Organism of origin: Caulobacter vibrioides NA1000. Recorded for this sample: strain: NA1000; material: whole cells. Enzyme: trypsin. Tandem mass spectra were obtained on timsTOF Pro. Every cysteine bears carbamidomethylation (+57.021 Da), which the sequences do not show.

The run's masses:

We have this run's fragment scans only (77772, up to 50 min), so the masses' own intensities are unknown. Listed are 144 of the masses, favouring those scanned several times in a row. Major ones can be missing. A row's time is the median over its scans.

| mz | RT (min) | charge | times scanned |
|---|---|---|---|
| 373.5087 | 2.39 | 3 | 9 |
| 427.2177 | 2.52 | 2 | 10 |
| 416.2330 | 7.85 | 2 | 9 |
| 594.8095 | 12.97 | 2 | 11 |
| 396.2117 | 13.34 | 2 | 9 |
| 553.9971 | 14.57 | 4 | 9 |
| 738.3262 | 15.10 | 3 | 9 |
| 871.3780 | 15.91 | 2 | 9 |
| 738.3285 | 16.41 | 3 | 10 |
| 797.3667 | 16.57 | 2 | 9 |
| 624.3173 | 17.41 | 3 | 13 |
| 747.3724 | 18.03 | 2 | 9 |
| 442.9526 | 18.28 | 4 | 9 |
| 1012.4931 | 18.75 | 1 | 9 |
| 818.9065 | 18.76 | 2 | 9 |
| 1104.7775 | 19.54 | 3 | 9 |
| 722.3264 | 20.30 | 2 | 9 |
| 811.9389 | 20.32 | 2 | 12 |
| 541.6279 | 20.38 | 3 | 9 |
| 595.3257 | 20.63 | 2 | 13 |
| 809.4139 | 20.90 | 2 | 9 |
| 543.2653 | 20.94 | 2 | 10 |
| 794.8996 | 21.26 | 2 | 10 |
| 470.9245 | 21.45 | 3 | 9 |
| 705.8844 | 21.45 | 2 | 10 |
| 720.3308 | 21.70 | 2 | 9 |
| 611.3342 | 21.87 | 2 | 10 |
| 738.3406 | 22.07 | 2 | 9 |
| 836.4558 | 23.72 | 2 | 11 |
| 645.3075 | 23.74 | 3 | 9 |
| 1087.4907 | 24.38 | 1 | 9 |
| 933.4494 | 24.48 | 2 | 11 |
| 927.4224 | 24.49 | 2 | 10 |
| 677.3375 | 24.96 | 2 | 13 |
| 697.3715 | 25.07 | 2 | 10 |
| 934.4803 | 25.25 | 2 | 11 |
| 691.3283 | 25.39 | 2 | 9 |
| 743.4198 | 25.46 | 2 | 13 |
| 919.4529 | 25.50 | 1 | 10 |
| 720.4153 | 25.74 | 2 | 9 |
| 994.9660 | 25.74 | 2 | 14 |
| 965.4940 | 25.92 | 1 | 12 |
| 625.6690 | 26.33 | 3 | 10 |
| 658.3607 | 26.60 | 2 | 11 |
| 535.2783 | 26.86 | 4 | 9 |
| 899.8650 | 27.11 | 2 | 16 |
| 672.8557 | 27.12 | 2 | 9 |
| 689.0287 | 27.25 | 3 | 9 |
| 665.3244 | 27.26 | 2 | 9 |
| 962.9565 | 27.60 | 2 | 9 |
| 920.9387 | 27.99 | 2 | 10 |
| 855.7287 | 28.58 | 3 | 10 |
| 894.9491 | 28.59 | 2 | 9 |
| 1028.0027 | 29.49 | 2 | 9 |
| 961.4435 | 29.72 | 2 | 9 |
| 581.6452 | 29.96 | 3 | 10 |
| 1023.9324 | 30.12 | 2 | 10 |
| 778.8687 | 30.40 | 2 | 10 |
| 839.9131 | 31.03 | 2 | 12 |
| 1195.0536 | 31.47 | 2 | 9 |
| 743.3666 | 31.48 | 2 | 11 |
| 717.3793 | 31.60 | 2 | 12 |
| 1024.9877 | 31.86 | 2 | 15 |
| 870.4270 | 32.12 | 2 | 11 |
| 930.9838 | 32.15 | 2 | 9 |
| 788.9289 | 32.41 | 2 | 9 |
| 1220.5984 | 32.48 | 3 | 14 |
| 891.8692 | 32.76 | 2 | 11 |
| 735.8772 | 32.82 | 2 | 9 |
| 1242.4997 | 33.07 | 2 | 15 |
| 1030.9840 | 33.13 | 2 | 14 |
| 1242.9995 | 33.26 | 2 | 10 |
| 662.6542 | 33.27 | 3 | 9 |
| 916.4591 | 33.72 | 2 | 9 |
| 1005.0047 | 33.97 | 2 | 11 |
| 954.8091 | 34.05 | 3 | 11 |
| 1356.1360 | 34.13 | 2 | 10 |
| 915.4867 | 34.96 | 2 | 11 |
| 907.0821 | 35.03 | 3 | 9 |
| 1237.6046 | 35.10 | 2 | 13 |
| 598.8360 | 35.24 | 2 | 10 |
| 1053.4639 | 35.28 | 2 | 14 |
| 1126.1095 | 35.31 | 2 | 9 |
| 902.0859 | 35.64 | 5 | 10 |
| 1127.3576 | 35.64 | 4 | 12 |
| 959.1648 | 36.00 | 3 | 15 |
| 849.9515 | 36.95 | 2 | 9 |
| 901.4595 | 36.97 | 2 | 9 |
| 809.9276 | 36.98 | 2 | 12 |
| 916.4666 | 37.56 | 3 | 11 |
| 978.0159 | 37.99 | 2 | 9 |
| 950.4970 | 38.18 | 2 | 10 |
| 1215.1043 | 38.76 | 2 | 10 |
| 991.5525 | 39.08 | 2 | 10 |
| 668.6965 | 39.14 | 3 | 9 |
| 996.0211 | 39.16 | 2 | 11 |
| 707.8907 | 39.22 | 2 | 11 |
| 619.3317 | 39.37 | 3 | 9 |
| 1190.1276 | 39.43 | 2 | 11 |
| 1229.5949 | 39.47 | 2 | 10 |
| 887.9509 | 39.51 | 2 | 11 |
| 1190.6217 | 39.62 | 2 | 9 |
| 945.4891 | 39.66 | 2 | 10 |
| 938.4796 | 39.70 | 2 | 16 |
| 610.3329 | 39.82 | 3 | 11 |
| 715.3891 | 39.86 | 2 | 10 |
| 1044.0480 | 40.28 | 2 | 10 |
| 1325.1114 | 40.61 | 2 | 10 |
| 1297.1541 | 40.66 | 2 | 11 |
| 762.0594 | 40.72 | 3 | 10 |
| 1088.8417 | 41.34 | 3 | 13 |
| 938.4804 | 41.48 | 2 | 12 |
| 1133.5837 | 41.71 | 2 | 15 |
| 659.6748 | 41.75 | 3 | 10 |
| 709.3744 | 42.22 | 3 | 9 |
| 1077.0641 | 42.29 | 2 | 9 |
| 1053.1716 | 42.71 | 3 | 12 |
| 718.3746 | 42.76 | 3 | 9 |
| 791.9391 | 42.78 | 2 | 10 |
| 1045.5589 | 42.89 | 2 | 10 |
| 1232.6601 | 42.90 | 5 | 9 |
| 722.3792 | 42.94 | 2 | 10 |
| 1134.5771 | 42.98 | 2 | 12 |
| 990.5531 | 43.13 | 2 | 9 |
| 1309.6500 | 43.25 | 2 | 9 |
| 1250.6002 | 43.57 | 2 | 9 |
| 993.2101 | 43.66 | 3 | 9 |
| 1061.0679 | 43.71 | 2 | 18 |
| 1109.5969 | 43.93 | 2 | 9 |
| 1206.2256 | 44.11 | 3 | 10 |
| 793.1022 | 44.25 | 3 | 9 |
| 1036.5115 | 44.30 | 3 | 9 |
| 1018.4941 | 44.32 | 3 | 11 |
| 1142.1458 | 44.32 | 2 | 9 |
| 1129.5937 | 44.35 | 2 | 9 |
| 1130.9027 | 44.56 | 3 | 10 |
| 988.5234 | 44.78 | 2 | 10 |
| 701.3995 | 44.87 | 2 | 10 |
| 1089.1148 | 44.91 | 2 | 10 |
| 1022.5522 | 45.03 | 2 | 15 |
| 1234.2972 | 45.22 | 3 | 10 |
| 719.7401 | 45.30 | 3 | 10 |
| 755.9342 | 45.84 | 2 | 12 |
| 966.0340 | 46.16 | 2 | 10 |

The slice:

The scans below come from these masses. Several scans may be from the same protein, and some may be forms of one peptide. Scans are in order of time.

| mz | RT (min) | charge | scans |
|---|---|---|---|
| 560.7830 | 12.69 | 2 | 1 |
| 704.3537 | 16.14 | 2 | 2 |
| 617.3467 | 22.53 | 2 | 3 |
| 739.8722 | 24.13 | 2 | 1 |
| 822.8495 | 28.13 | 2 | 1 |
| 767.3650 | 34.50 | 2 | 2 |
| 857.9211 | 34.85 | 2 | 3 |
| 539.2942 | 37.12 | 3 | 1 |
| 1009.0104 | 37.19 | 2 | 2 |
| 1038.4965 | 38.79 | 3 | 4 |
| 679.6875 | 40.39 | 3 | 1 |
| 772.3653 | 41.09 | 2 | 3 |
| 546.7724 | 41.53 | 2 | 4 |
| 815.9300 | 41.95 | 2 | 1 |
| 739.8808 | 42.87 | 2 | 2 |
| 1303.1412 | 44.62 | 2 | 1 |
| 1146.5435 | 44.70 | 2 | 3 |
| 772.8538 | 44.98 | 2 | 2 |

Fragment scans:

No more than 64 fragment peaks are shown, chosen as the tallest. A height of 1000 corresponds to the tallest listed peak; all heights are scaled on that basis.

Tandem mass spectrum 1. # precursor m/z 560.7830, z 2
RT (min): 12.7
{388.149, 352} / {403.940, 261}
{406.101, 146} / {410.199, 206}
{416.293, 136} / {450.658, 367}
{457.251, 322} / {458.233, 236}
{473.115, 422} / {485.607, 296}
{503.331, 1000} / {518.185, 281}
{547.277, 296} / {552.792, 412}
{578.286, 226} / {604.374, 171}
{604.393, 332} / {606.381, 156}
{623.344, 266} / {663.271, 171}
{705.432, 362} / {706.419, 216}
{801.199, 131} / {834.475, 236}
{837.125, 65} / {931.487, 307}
Ions assigned: 416.29 = y3 | 503.33 = y4 | 604.37 = y5 | 705.43 = y6 | 834.48 = y7 | 931.49 = y8-NH3
Possible sequences:
1. GDNETTSLKR [99%]
Protein: Helicase ATP-binding domain-containing protein (CC_2038, Q9A6P6)

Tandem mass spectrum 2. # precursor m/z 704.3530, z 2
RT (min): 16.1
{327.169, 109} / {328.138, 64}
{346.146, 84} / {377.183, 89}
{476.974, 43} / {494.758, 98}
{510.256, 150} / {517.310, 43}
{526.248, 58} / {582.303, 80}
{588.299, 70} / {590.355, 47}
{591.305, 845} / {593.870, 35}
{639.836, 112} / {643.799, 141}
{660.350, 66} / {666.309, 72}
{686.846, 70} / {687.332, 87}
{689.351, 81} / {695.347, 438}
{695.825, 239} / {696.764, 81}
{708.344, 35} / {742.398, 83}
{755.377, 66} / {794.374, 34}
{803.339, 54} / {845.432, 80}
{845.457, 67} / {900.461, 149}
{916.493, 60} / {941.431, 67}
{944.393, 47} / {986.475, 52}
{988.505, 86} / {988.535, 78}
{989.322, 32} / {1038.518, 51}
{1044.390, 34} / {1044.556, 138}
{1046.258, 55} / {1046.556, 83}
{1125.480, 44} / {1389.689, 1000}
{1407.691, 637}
Ions assigned: 517.31 = y4 | 845.46 = y7 | 916.49 = y8 | 1044.56 = y10 | 591.31 = y11++ | 639.84 = y12++ | 582.30 = y11-H2O++ | 346.15 = b3-H2O | 803.34 = b8-NH3 | 695.35 = prec-H2O++
Possible sequences:
1. EPHGAAEQAQTLR [99%]
Protein: Helicase ATP-binding domain-containing protein (CC_2038, Q9A6P6)

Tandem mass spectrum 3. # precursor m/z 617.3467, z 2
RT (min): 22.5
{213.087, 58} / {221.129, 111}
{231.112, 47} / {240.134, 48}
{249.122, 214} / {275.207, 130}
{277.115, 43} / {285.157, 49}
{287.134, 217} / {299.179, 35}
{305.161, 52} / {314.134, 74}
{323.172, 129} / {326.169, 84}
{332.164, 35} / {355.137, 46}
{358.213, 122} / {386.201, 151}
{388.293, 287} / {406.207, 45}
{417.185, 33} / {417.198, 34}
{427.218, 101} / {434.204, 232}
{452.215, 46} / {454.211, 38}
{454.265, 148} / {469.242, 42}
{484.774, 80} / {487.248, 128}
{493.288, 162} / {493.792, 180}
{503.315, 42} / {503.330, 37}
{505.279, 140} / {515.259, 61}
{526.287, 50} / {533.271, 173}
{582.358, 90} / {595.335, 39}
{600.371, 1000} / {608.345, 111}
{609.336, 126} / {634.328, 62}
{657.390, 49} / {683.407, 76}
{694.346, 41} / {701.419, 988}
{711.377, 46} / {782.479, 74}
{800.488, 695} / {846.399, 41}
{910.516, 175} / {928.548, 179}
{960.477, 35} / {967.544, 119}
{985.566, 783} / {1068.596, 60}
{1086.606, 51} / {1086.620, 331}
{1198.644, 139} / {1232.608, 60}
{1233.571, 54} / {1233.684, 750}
Ions assigned: 275.21 = y2 | 388.29 = y3 | 503.32 = y4 | 600.37 = y5 | 701.42 = y6 | 800.49 = y7 | 928.55 = y8 | 985.57 = y9 | 493.29 = y9++ | 1086.62 = y10 | 249.12 = b2 | 434.20 = b4 | 533.27 = b5 | 846.40 = b8 | 582.36 = y5-H2O | 683.41 = y6-H2O | 782.48 = y7-H2O | 484.77 = y9-NH3++ | 1068.60 = y10-H2O | 231.11 = b2-H2O | 515.26 = b5-H2O | 221.13 = a2 | 406.21 = a4 | 505.28 = a5 | 608.35 = prec-H2O++ | 1233.68 = prec | 213.09 = int(PD) | 285.16 = int(GQV) | 287.13 = int(TGQ) | 314.13 = int(TPD) | 326.17 = int(PDI) | 386.20 = int(TGQV) | 427.22 = int(TPDI) | 454.27 = int(PDIK) | 493.79 = y9++ isotope
Possible sequences:
1. FTGQVTPDIKK [99%]
Protein: 3-hydroxydecanoyl-[acyl-carrier-protein] dehydratase (fabA, B8GVZ8)

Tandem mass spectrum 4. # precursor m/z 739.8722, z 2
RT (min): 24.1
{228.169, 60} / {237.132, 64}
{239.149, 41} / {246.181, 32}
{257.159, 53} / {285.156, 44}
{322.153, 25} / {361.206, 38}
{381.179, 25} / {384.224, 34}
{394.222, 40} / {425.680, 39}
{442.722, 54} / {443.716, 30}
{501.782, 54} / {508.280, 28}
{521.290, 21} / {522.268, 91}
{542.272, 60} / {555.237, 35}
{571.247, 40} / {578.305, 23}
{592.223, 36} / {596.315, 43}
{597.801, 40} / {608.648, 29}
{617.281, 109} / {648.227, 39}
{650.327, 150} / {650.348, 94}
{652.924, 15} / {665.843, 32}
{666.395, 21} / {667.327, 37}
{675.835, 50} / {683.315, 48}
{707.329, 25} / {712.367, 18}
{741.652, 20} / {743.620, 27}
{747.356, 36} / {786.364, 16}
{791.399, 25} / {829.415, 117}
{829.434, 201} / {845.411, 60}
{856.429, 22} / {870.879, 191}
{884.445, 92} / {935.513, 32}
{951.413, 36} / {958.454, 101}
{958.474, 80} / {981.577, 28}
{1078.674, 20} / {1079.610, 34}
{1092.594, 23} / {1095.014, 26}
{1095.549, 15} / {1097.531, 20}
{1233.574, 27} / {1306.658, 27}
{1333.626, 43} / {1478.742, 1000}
Ions assigned: 246.18 = y2 | 361.21 = y3 | 508.28 = y4 | 829.42 = y7 | 958.45 = y8 | 597.80 = y10++ | 285.16 = b4 | 384.22 = b5 | 521.29 = b6 | 650.33 = b7 | 884.45 = b9 | 442.72 = b9++ | 1233.57 = b12 | 617.28 = b12++ | 228.17 = y2-H2O | 257.16 = a4 | 1478.74 = prec | 322.15 = int(PHS) | 683.32 = int(PHSFDV)
Possible sequences:
1. GGGIVHEPHSFDVK [99%]
Protein: Cobalt-zinc-cadmium resistance protein czcB (CCNA_02472, A0A0H3CAR0)

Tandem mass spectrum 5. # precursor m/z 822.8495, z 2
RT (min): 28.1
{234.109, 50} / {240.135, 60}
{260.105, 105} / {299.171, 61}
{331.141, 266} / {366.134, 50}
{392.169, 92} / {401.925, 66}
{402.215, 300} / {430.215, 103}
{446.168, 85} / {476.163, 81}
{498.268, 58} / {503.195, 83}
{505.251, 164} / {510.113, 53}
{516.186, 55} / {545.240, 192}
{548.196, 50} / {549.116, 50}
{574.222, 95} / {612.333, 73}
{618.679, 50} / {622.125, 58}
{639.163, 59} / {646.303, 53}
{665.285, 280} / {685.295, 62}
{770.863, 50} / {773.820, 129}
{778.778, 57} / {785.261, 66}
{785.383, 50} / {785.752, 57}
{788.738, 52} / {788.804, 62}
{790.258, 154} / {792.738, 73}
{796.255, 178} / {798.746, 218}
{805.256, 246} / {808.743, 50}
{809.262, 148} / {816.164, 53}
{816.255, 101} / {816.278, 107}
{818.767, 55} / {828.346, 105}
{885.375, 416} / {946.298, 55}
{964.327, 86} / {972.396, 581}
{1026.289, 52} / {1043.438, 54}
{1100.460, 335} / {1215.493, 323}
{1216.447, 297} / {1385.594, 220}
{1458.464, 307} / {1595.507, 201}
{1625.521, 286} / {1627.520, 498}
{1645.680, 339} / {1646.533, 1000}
Ions assigned: 392.17 = y3 | 505.25 = y4 | 665.29 = y5 | 828.35 = y6 | 885.38 = y7 | 972.40 = y8 | 1043.44 = y9 | 1100.46 = y10 | 1215.49 = y11 | 1385.59 = y13 | 260.11 = b2 | 331.14 = b3 | 430.22 = b4 | 545.24 = b5 | 402.22 = a4 | 446.17 = int(CAVD)
Possible sequences:
1. VCAVDGASGYCLGCR [99%]
Protein: DUF1289 domain-containing protein (CCNA_01366, A0A0H3C6C6)

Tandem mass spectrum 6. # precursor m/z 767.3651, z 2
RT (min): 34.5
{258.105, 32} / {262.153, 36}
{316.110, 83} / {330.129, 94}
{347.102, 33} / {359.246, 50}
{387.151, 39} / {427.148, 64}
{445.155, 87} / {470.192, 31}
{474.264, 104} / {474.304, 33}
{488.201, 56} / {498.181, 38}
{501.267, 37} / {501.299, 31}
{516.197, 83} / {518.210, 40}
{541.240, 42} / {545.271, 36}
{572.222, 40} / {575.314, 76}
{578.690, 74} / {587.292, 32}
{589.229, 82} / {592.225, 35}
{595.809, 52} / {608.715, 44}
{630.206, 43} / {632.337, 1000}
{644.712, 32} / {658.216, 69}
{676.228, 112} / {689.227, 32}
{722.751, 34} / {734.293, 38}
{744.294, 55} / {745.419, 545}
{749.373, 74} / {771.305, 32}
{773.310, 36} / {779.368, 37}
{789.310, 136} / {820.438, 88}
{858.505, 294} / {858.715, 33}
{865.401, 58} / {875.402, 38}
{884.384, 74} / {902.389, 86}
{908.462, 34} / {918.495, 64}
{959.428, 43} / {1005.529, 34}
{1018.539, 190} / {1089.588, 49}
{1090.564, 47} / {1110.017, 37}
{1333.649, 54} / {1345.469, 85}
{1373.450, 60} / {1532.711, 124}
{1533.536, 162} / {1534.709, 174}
Ions assigned: 359.25 = y3 | 474.26 = y4 | 575.31 = y5 | 632.34 = y6 | 745.42 = y7 | 858.51 = y8 | 1018.54 = y9 | 1089.59 = y10 | 1333.65 = y12 | 330.13 = b3 | 445.16 = b4 | 516.20 = b5 | 676.23 = b6 | 789.31 = b7 | 902.39 = b8 | 959.43 = b9 | 501.27 = y9-NH3++ | 427.15 = b4-H2O | 498.18 = b5-H2O | 658.22 = b6-H2O | 771.31 = b7-H2O | 884.38 = b8-H2O | 488.20 = a5 | 347.10 = int(DAC)
Possible sequences:
1. AEEDACLLGTDAIR [99%]
Protein: Helicase ATP-binding domain-containing protein (CC_2038, Q9A6P6)

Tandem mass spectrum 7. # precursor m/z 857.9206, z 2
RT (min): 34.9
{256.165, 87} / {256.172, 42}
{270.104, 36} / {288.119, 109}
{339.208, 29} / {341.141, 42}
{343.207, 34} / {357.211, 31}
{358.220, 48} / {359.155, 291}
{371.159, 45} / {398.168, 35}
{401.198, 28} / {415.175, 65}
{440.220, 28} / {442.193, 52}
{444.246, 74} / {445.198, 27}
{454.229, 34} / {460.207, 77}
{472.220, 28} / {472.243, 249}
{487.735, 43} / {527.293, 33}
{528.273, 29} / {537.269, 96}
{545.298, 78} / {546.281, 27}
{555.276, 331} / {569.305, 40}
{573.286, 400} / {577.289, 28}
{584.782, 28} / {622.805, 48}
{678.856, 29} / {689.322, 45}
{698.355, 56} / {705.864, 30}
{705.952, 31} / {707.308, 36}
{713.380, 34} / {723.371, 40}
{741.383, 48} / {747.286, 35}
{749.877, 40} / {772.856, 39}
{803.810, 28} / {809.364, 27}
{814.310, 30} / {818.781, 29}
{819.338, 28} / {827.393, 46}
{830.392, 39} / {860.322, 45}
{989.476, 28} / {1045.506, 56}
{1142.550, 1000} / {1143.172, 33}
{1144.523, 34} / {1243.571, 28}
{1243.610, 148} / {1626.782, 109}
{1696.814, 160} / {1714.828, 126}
Ions assigned: 343.21 = y3 | 569.31 = y5 | 698.36 = y6 | 827.39 = y7 | 487.74 = y8++ | 1045.51 = y9 | 1142.55 = y10 | 1243.61 = y11 | 678.86 = y12++ | 749.88 = y14++ | 288.12 = b3 | 359.16 = b4 | 472.24 = b5 | 573.29 = b6 | 741.38 = b8 | 1243.57 = b12 | 809.36 = y7-H2O | 270.10 = b3-H2O | 341.14 = b4-H2O | 454.23 = b5-H2O | 555.28 = b6-H2O | 723.37 = b8-H2O | 444.25 = a5 | 545.30 = a6 | 713.38 = a8 | 1714.83 = prec | 256.17 = int(AAL) | 357.21 = int(AALT)
Possible sequences:
1. SEAALTPAFEEPEAPR [99%]
Protein: DUF2336 domain-containing protein (CCNA_00997, A0A0H3C584)

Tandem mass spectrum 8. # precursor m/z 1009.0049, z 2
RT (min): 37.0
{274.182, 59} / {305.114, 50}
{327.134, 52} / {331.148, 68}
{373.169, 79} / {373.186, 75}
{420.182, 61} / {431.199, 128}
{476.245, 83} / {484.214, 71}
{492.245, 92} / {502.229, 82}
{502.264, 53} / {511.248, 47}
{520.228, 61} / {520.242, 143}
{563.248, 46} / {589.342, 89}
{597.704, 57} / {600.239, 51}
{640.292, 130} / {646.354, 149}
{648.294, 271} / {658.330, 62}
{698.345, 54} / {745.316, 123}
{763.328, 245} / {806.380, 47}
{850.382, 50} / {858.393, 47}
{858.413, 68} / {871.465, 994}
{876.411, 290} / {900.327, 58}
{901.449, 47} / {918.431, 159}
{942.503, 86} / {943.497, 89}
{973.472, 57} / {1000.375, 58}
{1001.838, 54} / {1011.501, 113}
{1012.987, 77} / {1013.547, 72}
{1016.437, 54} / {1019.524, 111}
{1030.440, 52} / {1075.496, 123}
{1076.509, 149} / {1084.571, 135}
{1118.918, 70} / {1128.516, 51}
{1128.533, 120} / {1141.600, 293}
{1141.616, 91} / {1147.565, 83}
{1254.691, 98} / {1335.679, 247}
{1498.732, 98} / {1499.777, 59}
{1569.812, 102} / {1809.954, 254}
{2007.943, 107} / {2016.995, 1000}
Ions assigned: 274.18 = y2 | 476.25 = y4 | 646.35 = y6 | 871.47 = y8 | 942.50 = y9 | 1013.55 = y10 | 1084.57 = y11 | 1141.60 = y12 | 1254.69 = y13 | 520.24 = b5 | 648.29 = b6 | 763.33 = b7 | 876.41 = b8 | 1075.50 = b11 | 431.20 = b4-H2O | 502.23 = b5-H2O | 745.32 = b7-H2O | 858.39 = b8-H2O | 1128.53 = b12-H2O | 492.25 = a5 | 2017.00 = prec
Possible sequences:
1. EAFTAQDIGAAAPQGLSDVR [99%]
Protein: Patatin family phospholipase domain protein (CCNA_02996, A0A0H3CAH3)

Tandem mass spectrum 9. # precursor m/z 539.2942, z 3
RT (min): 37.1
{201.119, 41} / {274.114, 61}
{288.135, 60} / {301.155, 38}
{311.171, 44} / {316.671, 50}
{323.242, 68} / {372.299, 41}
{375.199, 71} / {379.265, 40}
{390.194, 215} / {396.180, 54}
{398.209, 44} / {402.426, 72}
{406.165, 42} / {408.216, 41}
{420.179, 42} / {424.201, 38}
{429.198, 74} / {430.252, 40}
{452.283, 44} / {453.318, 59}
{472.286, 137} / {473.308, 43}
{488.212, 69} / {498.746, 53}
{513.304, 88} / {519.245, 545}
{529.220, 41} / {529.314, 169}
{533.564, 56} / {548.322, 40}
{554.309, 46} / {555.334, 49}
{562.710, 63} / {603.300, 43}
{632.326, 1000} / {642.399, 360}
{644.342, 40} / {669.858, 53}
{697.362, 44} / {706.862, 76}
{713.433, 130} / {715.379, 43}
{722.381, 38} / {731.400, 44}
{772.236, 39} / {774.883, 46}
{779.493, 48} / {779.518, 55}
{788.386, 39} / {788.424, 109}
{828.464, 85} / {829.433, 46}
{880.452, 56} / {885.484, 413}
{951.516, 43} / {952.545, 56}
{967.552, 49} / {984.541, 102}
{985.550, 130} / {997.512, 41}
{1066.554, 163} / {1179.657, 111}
Ions assigned: 390.19 = y4 | 519.25 = y5 | 632.33 = y6 | 316.67 = y6++ | 731.40 = y7 | 788.42 = y8 | 472.29 = b4 | 529.31 = b5 | 642.40 = b6 | 713.43 = b7 | 828.46 = b8 | 885.48 = b9 | 984.54 = b10 | 301.16 = y3-H2O | 323.24 = b3-H2O | 288.14 = int(VMG) | 429.20 = int(LEAD)
Possible sequences:
1. KLVMGIADGVLEADGK [99%]
Protein: 3-hydroxydecanoyl-[acyl-carrier-protein] dehydratase (fabA, B8GVZ8)

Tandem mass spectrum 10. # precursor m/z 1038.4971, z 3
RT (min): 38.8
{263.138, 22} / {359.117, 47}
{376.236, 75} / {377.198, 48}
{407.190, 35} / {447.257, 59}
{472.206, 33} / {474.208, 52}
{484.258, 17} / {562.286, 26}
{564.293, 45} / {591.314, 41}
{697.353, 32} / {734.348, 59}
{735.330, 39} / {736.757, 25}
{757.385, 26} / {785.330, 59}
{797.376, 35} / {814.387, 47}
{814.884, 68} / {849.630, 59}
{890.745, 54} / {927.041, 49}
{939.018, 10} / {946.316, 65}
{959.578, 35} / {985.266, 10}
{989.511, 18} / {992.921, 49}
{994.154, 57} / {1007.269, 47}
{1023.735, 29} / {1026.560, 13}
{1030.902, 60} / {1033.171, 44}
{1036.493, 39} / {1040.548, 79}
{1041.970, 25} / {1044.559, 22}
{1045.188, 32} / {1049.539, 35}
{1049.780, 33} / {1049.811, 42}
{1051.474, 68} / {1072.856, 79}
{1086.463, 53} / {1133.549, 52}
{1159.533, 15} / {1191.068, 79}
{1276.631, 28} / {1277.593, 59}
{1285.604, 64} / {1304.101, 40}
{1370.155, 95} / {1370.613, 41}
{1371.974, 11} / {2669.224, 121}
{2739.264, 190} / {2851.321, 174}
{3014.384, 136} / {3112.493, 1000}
Ions assigned: none made
Possible sequences: none found

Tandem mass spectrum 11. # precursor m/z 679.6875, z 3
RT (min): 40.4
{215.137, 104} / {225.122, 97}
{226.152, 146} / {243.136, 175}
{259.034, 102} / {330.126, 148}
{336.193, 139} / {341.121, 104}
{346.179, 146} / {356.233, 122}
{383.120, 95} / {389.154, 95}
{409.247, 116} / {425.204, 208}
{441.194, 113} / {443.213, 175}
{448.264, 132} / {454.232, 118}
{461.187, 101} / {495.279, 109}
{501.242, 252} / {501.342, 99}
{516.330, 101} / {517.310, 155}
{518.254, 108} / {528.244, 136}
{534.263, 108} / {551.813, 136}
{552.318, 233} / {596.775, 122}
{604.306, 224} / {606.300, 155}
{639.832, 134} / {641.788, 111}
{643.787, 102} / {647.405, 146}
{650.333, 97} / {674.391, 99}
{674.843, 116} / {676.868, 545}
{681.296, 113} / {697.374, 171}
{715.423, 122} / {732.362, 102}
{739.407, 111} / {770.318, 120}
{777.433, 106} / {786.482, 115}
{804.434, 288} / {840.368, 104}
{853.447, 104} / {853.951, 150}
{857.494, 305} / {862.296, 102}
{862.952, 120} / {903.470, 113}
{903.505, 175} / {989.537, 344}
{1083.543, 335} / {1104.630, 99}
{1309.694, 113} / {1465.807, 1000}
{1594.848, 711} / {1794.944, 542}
Ions assigned: 604.31 = y6 | 989.54 = y10 | 495.28 = y10++ | 551.81 = y11++ | 676.87 = y13++ | 1465.81 = y14 | 1594.85 = y15 | 1794.94 = y17 | 243.14 = b2 | 443.21 = b4 | 853.45 = y16-H2O++ | 853.95 = y16-NH3++ | 225.12 = b2-H2O | 425.20 = b4-H2O | 215.14 = a2 | 330.13 = int(AEE)
Possible sequences:
1. EIAEEISYLSGLKPMTGAK [90%]
Protein: DUF2336 domain-containing protein (CCNA_00997, A0A0H3C584)

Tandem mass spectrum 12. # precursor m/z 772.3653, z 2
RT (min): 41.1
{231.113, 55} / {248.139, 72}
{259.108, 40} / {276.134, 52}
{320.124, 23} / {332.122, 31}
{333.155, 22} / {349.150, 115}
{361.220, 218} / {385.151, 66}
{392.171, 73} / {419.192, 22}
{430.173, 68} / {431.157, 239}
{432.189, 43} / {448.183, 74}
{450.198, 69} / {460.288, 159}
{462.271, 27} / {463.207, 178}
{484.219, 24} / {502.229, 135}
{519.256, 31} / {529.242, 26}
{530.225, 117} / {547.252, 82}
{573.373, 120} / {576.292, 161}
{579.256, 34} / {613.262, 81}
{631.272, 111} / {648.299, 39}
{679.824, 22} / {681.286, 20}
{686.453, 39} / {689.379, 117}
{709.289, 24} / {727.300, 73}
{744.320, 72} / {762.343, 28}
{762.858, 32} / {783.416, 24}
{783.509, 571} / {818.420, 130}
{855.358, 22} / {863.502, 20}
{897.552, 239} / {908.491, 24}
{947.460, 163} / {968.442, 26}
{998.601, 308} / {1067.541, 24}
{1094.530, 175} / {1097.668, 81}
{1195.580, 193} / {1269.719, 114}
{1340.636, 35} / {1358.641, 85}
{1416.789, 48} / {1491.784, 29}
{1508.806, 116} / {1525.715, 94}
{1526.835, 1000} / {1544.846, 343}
Ions assigned: 392.17 = y3 | 463.21 = y4 | 576.29 = y5 | 689.38 = y6 | 818.42 = y7 | 947.46 = y8 | 1094.53 = y9 | 1195.58 = y10 | 1358.64 = y11 | 679.82 = y11++ | 349.15 = b3 | 450.20 = b4 | 855.36 = b7 | 968.44 = b8 | 1340.64 = y11-H2O | 332.12 = b3-NH3 | 432.19 = b4-H2O | 579.26 = b5-H2O | 709.29 = b6-NH3
Possible sequences:
1. NAYTFEELLACGR [99%]
Protein: 3-hydroxydecanoyl-[acyl-carrier-protein] dehydratase (fabA, B8GVZ8)

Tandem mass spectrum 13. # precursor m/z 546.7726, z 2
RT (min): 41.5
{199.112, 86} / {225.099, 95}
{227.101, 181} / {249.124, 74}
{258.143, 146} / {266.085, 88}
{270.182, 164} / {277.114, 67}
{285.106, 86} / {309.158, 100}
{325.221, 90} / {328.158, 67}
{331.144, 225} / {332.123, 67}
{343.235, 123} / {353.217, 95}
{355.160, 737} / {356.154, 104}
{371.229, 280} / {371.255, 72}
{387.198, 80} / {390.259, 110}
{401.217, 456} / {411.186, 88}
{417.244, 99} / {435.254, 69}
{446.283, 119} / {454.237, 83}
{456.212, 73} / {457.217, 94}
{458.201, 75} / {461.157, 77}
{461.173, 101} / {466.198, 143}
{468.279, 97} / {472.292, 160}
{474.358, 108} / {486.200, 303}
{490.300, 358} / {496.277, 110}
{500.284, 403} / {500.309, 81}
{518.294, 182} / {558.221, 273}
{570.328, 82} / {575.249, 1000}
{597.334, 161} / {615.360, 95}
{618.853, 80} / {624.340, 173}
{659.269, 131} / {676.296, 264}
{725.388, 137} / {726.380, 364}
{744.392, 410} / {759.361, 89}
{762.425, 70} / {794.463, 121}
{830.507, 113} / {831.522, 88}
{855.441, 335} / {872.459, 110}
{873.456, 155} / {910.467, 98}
Ions assigned: 575.25 = y5 | 676.30 = y6 | 270.18 = b3 | 417.24 = b4 | 518.29 = b5 | 615.36 = b6 | 744.39 = b7 | 872.46 = b8 | 331.14 = y3-H2O | 332.12 = y3-NH3 | 461.17 = y4-NH3 | 558.22 = y5-NH3 | 659.27 = y6-NH3 | 500.28 = b5-H2O | 597.33 = b6-H2O | 726.38 = b7-H2O | 855.44 = b8-NH3 | 490.30 = a5 | 355.16 = int(PEQ) | 456.21 = int(TPEQ) | 486.20 = int(PEQM)
Possible sequences:
1. VGLFTPEQMA [99%]
Protein: 3-hydroxydecanoyl-[acyl-carrier-protein] dehydratase (fabA, B8GVZ8)

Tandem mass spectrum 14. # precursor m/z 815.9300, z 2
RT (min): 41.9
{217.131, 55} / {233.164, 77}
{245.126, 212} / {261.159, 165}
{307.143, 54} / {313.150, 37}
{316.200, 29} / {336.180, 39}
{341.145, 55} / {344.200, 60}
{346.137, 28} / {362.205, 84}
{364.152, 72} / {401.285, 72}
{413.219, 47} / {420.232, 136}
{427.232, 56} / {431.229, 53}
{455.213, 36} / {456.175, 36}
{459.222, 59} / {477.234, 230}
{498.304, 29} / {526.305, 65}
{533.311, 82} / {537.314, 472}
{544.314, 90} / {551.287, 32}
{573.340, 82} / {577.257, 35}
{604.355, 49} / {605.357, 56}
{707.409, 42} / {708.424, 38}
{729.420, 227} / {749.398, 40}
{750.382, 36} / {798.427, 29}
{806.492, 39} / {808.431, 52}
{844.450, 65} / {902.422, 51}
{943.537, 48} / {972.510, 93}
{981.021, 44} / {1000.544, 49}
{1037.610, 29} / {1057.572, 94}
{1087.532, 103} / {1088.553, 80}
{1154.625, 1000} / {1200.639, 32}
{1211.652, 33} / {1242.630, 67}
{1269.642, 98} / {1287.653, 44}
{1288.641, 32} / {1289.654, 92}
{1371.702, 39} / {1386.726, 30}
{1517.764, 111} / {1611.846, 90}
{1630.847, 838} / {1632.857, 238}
Ions assigned: 307.14 = y2 | 420.23 = y3 | 533.31 = y4 | 604.36 = y5 | 943.54 = y8 | 1000.54 = y9 | 1057.57 = y10 | 1154.63 = y11 | 1269.64 = y12 | 1517.76 = y14 | 261.16 = b2 | 362.21 = b3 | 477.23 = b4 | 1211.65 = b12 | 750.38 = y14-H2O++ | 344.20 = b3-H2O | 459.22 = b4-H2O | 233.16 = a2 | 1630.85 = prec | 341.15 = int(PGGE) | 346.14 = int(FTD-H2O) | 364.15 = int(FTD)
Possible sequences:
1. IFTDPGGEPLAILCK [99%]
Protein: DUF2336 domain-containing protein (CCNA_00997, A0A0H3C584)

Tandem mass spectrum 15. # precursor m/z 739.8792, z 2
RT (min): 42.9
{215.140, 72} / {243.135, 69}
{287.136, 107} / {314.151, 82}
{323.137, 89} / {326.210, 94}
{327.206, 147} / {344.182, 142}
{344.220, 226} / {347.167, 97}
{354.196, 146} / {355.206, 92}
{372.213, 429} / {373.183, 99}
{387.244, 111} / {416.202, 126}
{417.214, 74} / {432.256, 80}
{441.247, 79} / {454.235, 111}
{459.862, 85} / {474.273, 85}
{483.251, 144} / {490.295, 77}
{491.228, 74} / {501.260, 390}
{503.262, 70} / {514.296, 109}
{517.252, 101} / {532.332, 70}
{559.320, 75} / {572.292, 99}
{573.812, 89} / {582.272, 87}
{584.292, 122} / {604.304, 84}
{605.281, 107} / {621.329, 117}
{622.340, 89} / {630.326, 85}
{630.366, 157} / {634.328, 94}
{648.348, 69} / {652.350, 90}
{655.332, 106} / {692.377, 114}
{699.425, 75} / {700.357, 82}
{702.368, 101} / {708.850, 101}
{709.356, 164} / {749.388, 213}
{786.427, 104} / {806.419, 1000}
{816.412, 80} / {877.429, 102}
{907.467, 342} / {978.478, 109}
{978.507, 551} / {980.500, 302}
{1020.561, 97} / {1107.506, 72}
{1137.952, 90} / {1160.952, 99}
Ions assigned: none made
Possible sequences: unidentified

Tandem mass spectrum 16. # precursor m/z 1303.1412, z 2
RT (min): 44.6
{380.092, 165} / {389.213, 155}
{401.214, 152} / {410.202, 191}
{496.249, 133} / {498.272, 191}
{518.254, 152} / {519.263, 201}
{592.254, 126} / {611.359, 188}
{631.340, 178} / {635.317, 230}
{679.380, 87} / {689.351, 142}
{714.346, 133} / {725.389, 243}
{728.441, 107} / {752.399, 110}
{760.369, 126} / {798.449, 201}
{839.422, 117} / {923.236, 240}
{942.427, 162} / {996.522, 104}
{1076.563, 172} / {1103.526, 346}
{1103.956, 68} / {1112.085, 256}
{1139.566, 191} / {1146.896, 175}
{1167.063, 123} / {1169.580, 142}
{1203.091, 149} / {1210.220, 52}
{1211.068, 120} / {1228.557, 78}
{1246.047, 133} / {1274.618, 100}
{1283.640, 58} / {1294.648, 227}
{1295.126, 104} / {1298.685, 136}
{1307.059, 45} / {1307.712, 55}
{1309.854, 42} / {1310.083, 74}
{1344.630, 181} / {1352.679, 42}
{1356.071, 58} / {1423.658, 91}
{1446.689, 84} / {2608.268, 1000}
Ions assigned: none made
Possible sequences: unidentified

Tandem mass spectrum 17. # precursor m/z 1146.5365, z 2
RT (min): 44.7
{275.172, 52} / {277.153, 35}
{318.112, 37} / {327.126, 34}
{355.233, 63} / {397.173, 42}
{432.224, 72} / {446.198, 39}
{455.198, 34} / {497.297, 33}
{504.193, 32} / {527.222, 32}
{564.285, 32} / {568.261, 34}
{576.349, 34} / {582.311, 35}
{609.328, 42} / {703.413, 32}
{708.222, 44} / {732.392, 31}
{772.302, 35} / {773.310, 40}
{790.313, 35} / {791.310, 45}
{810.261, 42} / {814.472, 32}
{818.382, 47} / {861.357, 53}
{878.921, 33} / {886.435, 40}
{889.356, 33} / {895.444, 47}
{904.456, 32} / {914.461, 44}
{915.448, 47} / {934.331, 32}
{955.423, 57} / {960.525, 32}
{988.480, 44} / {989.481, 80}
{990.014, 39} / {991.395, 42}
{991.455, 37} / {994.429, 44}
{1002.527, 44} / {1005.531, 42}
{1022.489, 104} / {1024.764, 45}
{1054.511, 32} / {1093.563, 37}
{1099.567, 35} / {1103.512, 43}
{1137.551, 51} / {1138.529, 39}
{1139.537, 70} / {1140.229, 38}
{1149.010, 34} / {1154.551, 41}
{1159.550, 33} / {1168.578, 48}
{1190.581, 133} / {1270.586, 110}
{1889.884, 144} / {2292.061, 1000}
Ions assigned: 568.26 = y4 | 1022.49 = y8 | 1190.58 = y10 | 914.46 = y17++ | 318.11 = b3 | 790.31 = b8 | 861.36 = b9 | 1270.59 = b13 | 504.19 = b5-H2O | 772.30 = b8-H2O | 773.31 = b8-NH3 | 1137.55 = prec-H2O++ | 2292.06 = prec
Possible sequences:
1. GEMFGPGNAQLPAPPM(+15.99)LMFDR [85%]
2. GEMFGPGNAQLPAPPMLM(+15.99)FDR [5%]
Positional isomers that this scan does not fully resolve.
Protein: 3-hydroxydecanoyl-[acyl-carrier-protein] dehydratase (fabA, B8GVZ8)

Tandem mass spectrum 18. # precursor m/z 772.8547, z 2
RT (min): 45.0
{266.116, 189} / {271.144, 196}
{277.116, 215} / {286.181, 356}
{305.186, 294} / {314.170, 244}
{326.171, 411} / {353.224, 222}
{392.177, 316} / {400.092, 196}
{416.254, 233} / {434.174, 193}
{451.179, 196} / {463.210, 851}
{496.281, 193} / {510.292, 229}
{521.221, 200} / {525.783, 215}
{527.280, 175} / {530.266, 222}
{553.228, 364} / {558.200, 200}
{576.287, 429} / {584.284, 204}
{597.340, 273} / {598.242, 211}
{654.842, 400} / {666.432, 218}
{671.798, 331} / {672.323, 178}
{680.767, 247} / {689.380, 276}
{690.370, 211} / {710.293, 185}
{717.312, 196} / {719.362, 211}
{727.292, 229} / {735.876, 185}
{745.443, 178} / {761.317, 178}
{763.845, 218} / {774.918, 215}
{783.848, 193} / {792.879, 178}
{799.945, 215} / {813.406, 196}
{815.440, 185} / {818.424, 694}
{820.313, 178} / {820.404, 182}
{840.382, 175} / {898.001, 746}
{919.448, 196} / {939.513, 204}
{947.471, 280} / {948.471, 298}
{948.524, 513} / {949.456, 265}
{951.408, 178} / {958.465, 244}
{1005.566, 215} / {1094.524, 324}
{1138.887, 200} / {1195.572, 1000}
Relative to scan 12, this peptide measures about 0.98 Da heavier. The peaks in common include that scan's y3, y4, y5, y6, y7, y8, y9 and y10. Shifted by that mass: that scan's b4 to 451.18.
Ions assigned: 392.18 = y3 | 463.21 = y4 | 576.29 = y5 | 689.38 = y6 | 818.42 = y7 | 947.47 = y8 | 1094.52 = y9 | 1195.57 = y10 | 451.18 = b4 | 598.24 = b5 | 727.29 = b6 | 951.41 = b8-H2O | 763.85 = prec-H2O++ | 948.47 = y8 isotope
Possible sequences:
1. N(+0.98)AYTFEELLACGR [95%]
Protein: 3-hydroxydecanoyl-[acyl-carrier-protein] dehydratase (fabA, B8GVZ8)

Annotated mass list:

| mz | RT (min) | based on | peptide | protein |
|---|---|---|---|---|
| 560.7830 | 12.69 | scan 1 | GDNETTSLKR | Helicase ATP-binding domain-containing protein (Q9A6P6) |
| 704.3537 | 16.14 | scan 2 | EPHGAAEQAQTLR | Helicase ATP-binding domain-containing protein (Q9A6P6) |
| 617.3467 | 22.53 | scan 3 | FTGQVTPDIKK | fabA |
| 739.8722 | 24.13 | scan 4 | GGGIVHEPHSFDVK | Cobalt-zinc-cadmium resistance protein czcB (A0A0H3CAR0) |
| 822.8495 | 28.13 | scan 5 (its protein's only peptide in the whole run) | VCAVDGASGYCLGCR | DUF1289 domain-containing protein (A0A0H3C6C6) (rests on one peptide) |
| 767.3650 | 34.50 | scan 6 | AEEDACLLGTDAIR | Helicase ATP-binding domain-containing protein (Q9A6P6) |
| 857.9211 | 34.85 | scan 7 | SEAALTPAFEEPEAPR | DUF2336 domain-containing protein (A0A0H3C584) |
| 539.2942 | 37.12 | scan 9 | KLVMGIADGVLEADGK | fabA |
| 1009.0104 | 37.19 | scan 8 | EAFTAQDIGAAAPQGLSDVR | Patatin family phospholipase domain protein (A0A0H3CAH3) |
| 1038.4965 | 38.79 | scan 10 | unlabelled | - |
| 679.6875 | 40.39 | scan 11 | EIAEEISYLSGLKPMTGAK | DUF2336 domain-containing protein (A0A0H3C584) |
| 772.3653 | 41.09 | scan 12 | NAYTFEELLACGR | fabA |
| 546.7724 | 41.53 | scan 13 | VGLFTPEQMA | fabA |
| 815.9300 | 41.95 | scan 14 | IFTDPGGEPLAILCK | DUF2336 domain-containing protein (A0A0H3C584) |
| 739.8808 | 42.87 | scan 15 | unlabelled | - |
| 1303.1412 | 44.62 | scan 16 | unlabelled | - |
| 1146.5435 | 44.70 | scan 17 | GEMFGPGNAQLPAPPM(+15.99)LMFDR (site uncertain) | fabA |
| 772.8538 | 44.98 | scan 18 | N(+0.98)AYTFEELLACGR | fabA |

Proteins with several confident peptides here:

- Scans 1, 2 and 6: 3 peptides of Helicase ATP-binding domain-containing protein (CC_2038, Q9A6P6). These scans cover residues 101-113, 431-440 and 820-833 of its 940 residues.
- Scans 3, 9, 12, 13, 17 and 18: 5 peptides of 3-hydroxydecanoyl-[acyl-carrier-protein] dehydratase (fabA, B8GVZ8). These scans cover residues 4-37, 112-122, 136-151 and 161-170 of its 170 residues.
- Scans 7, 11 and 14: 3 peptides of DUF2336 domain-containing protein (CCNA_00997, A0A0H3C584). These scans cover residues 2-17 and 277-310 of its 407 residues.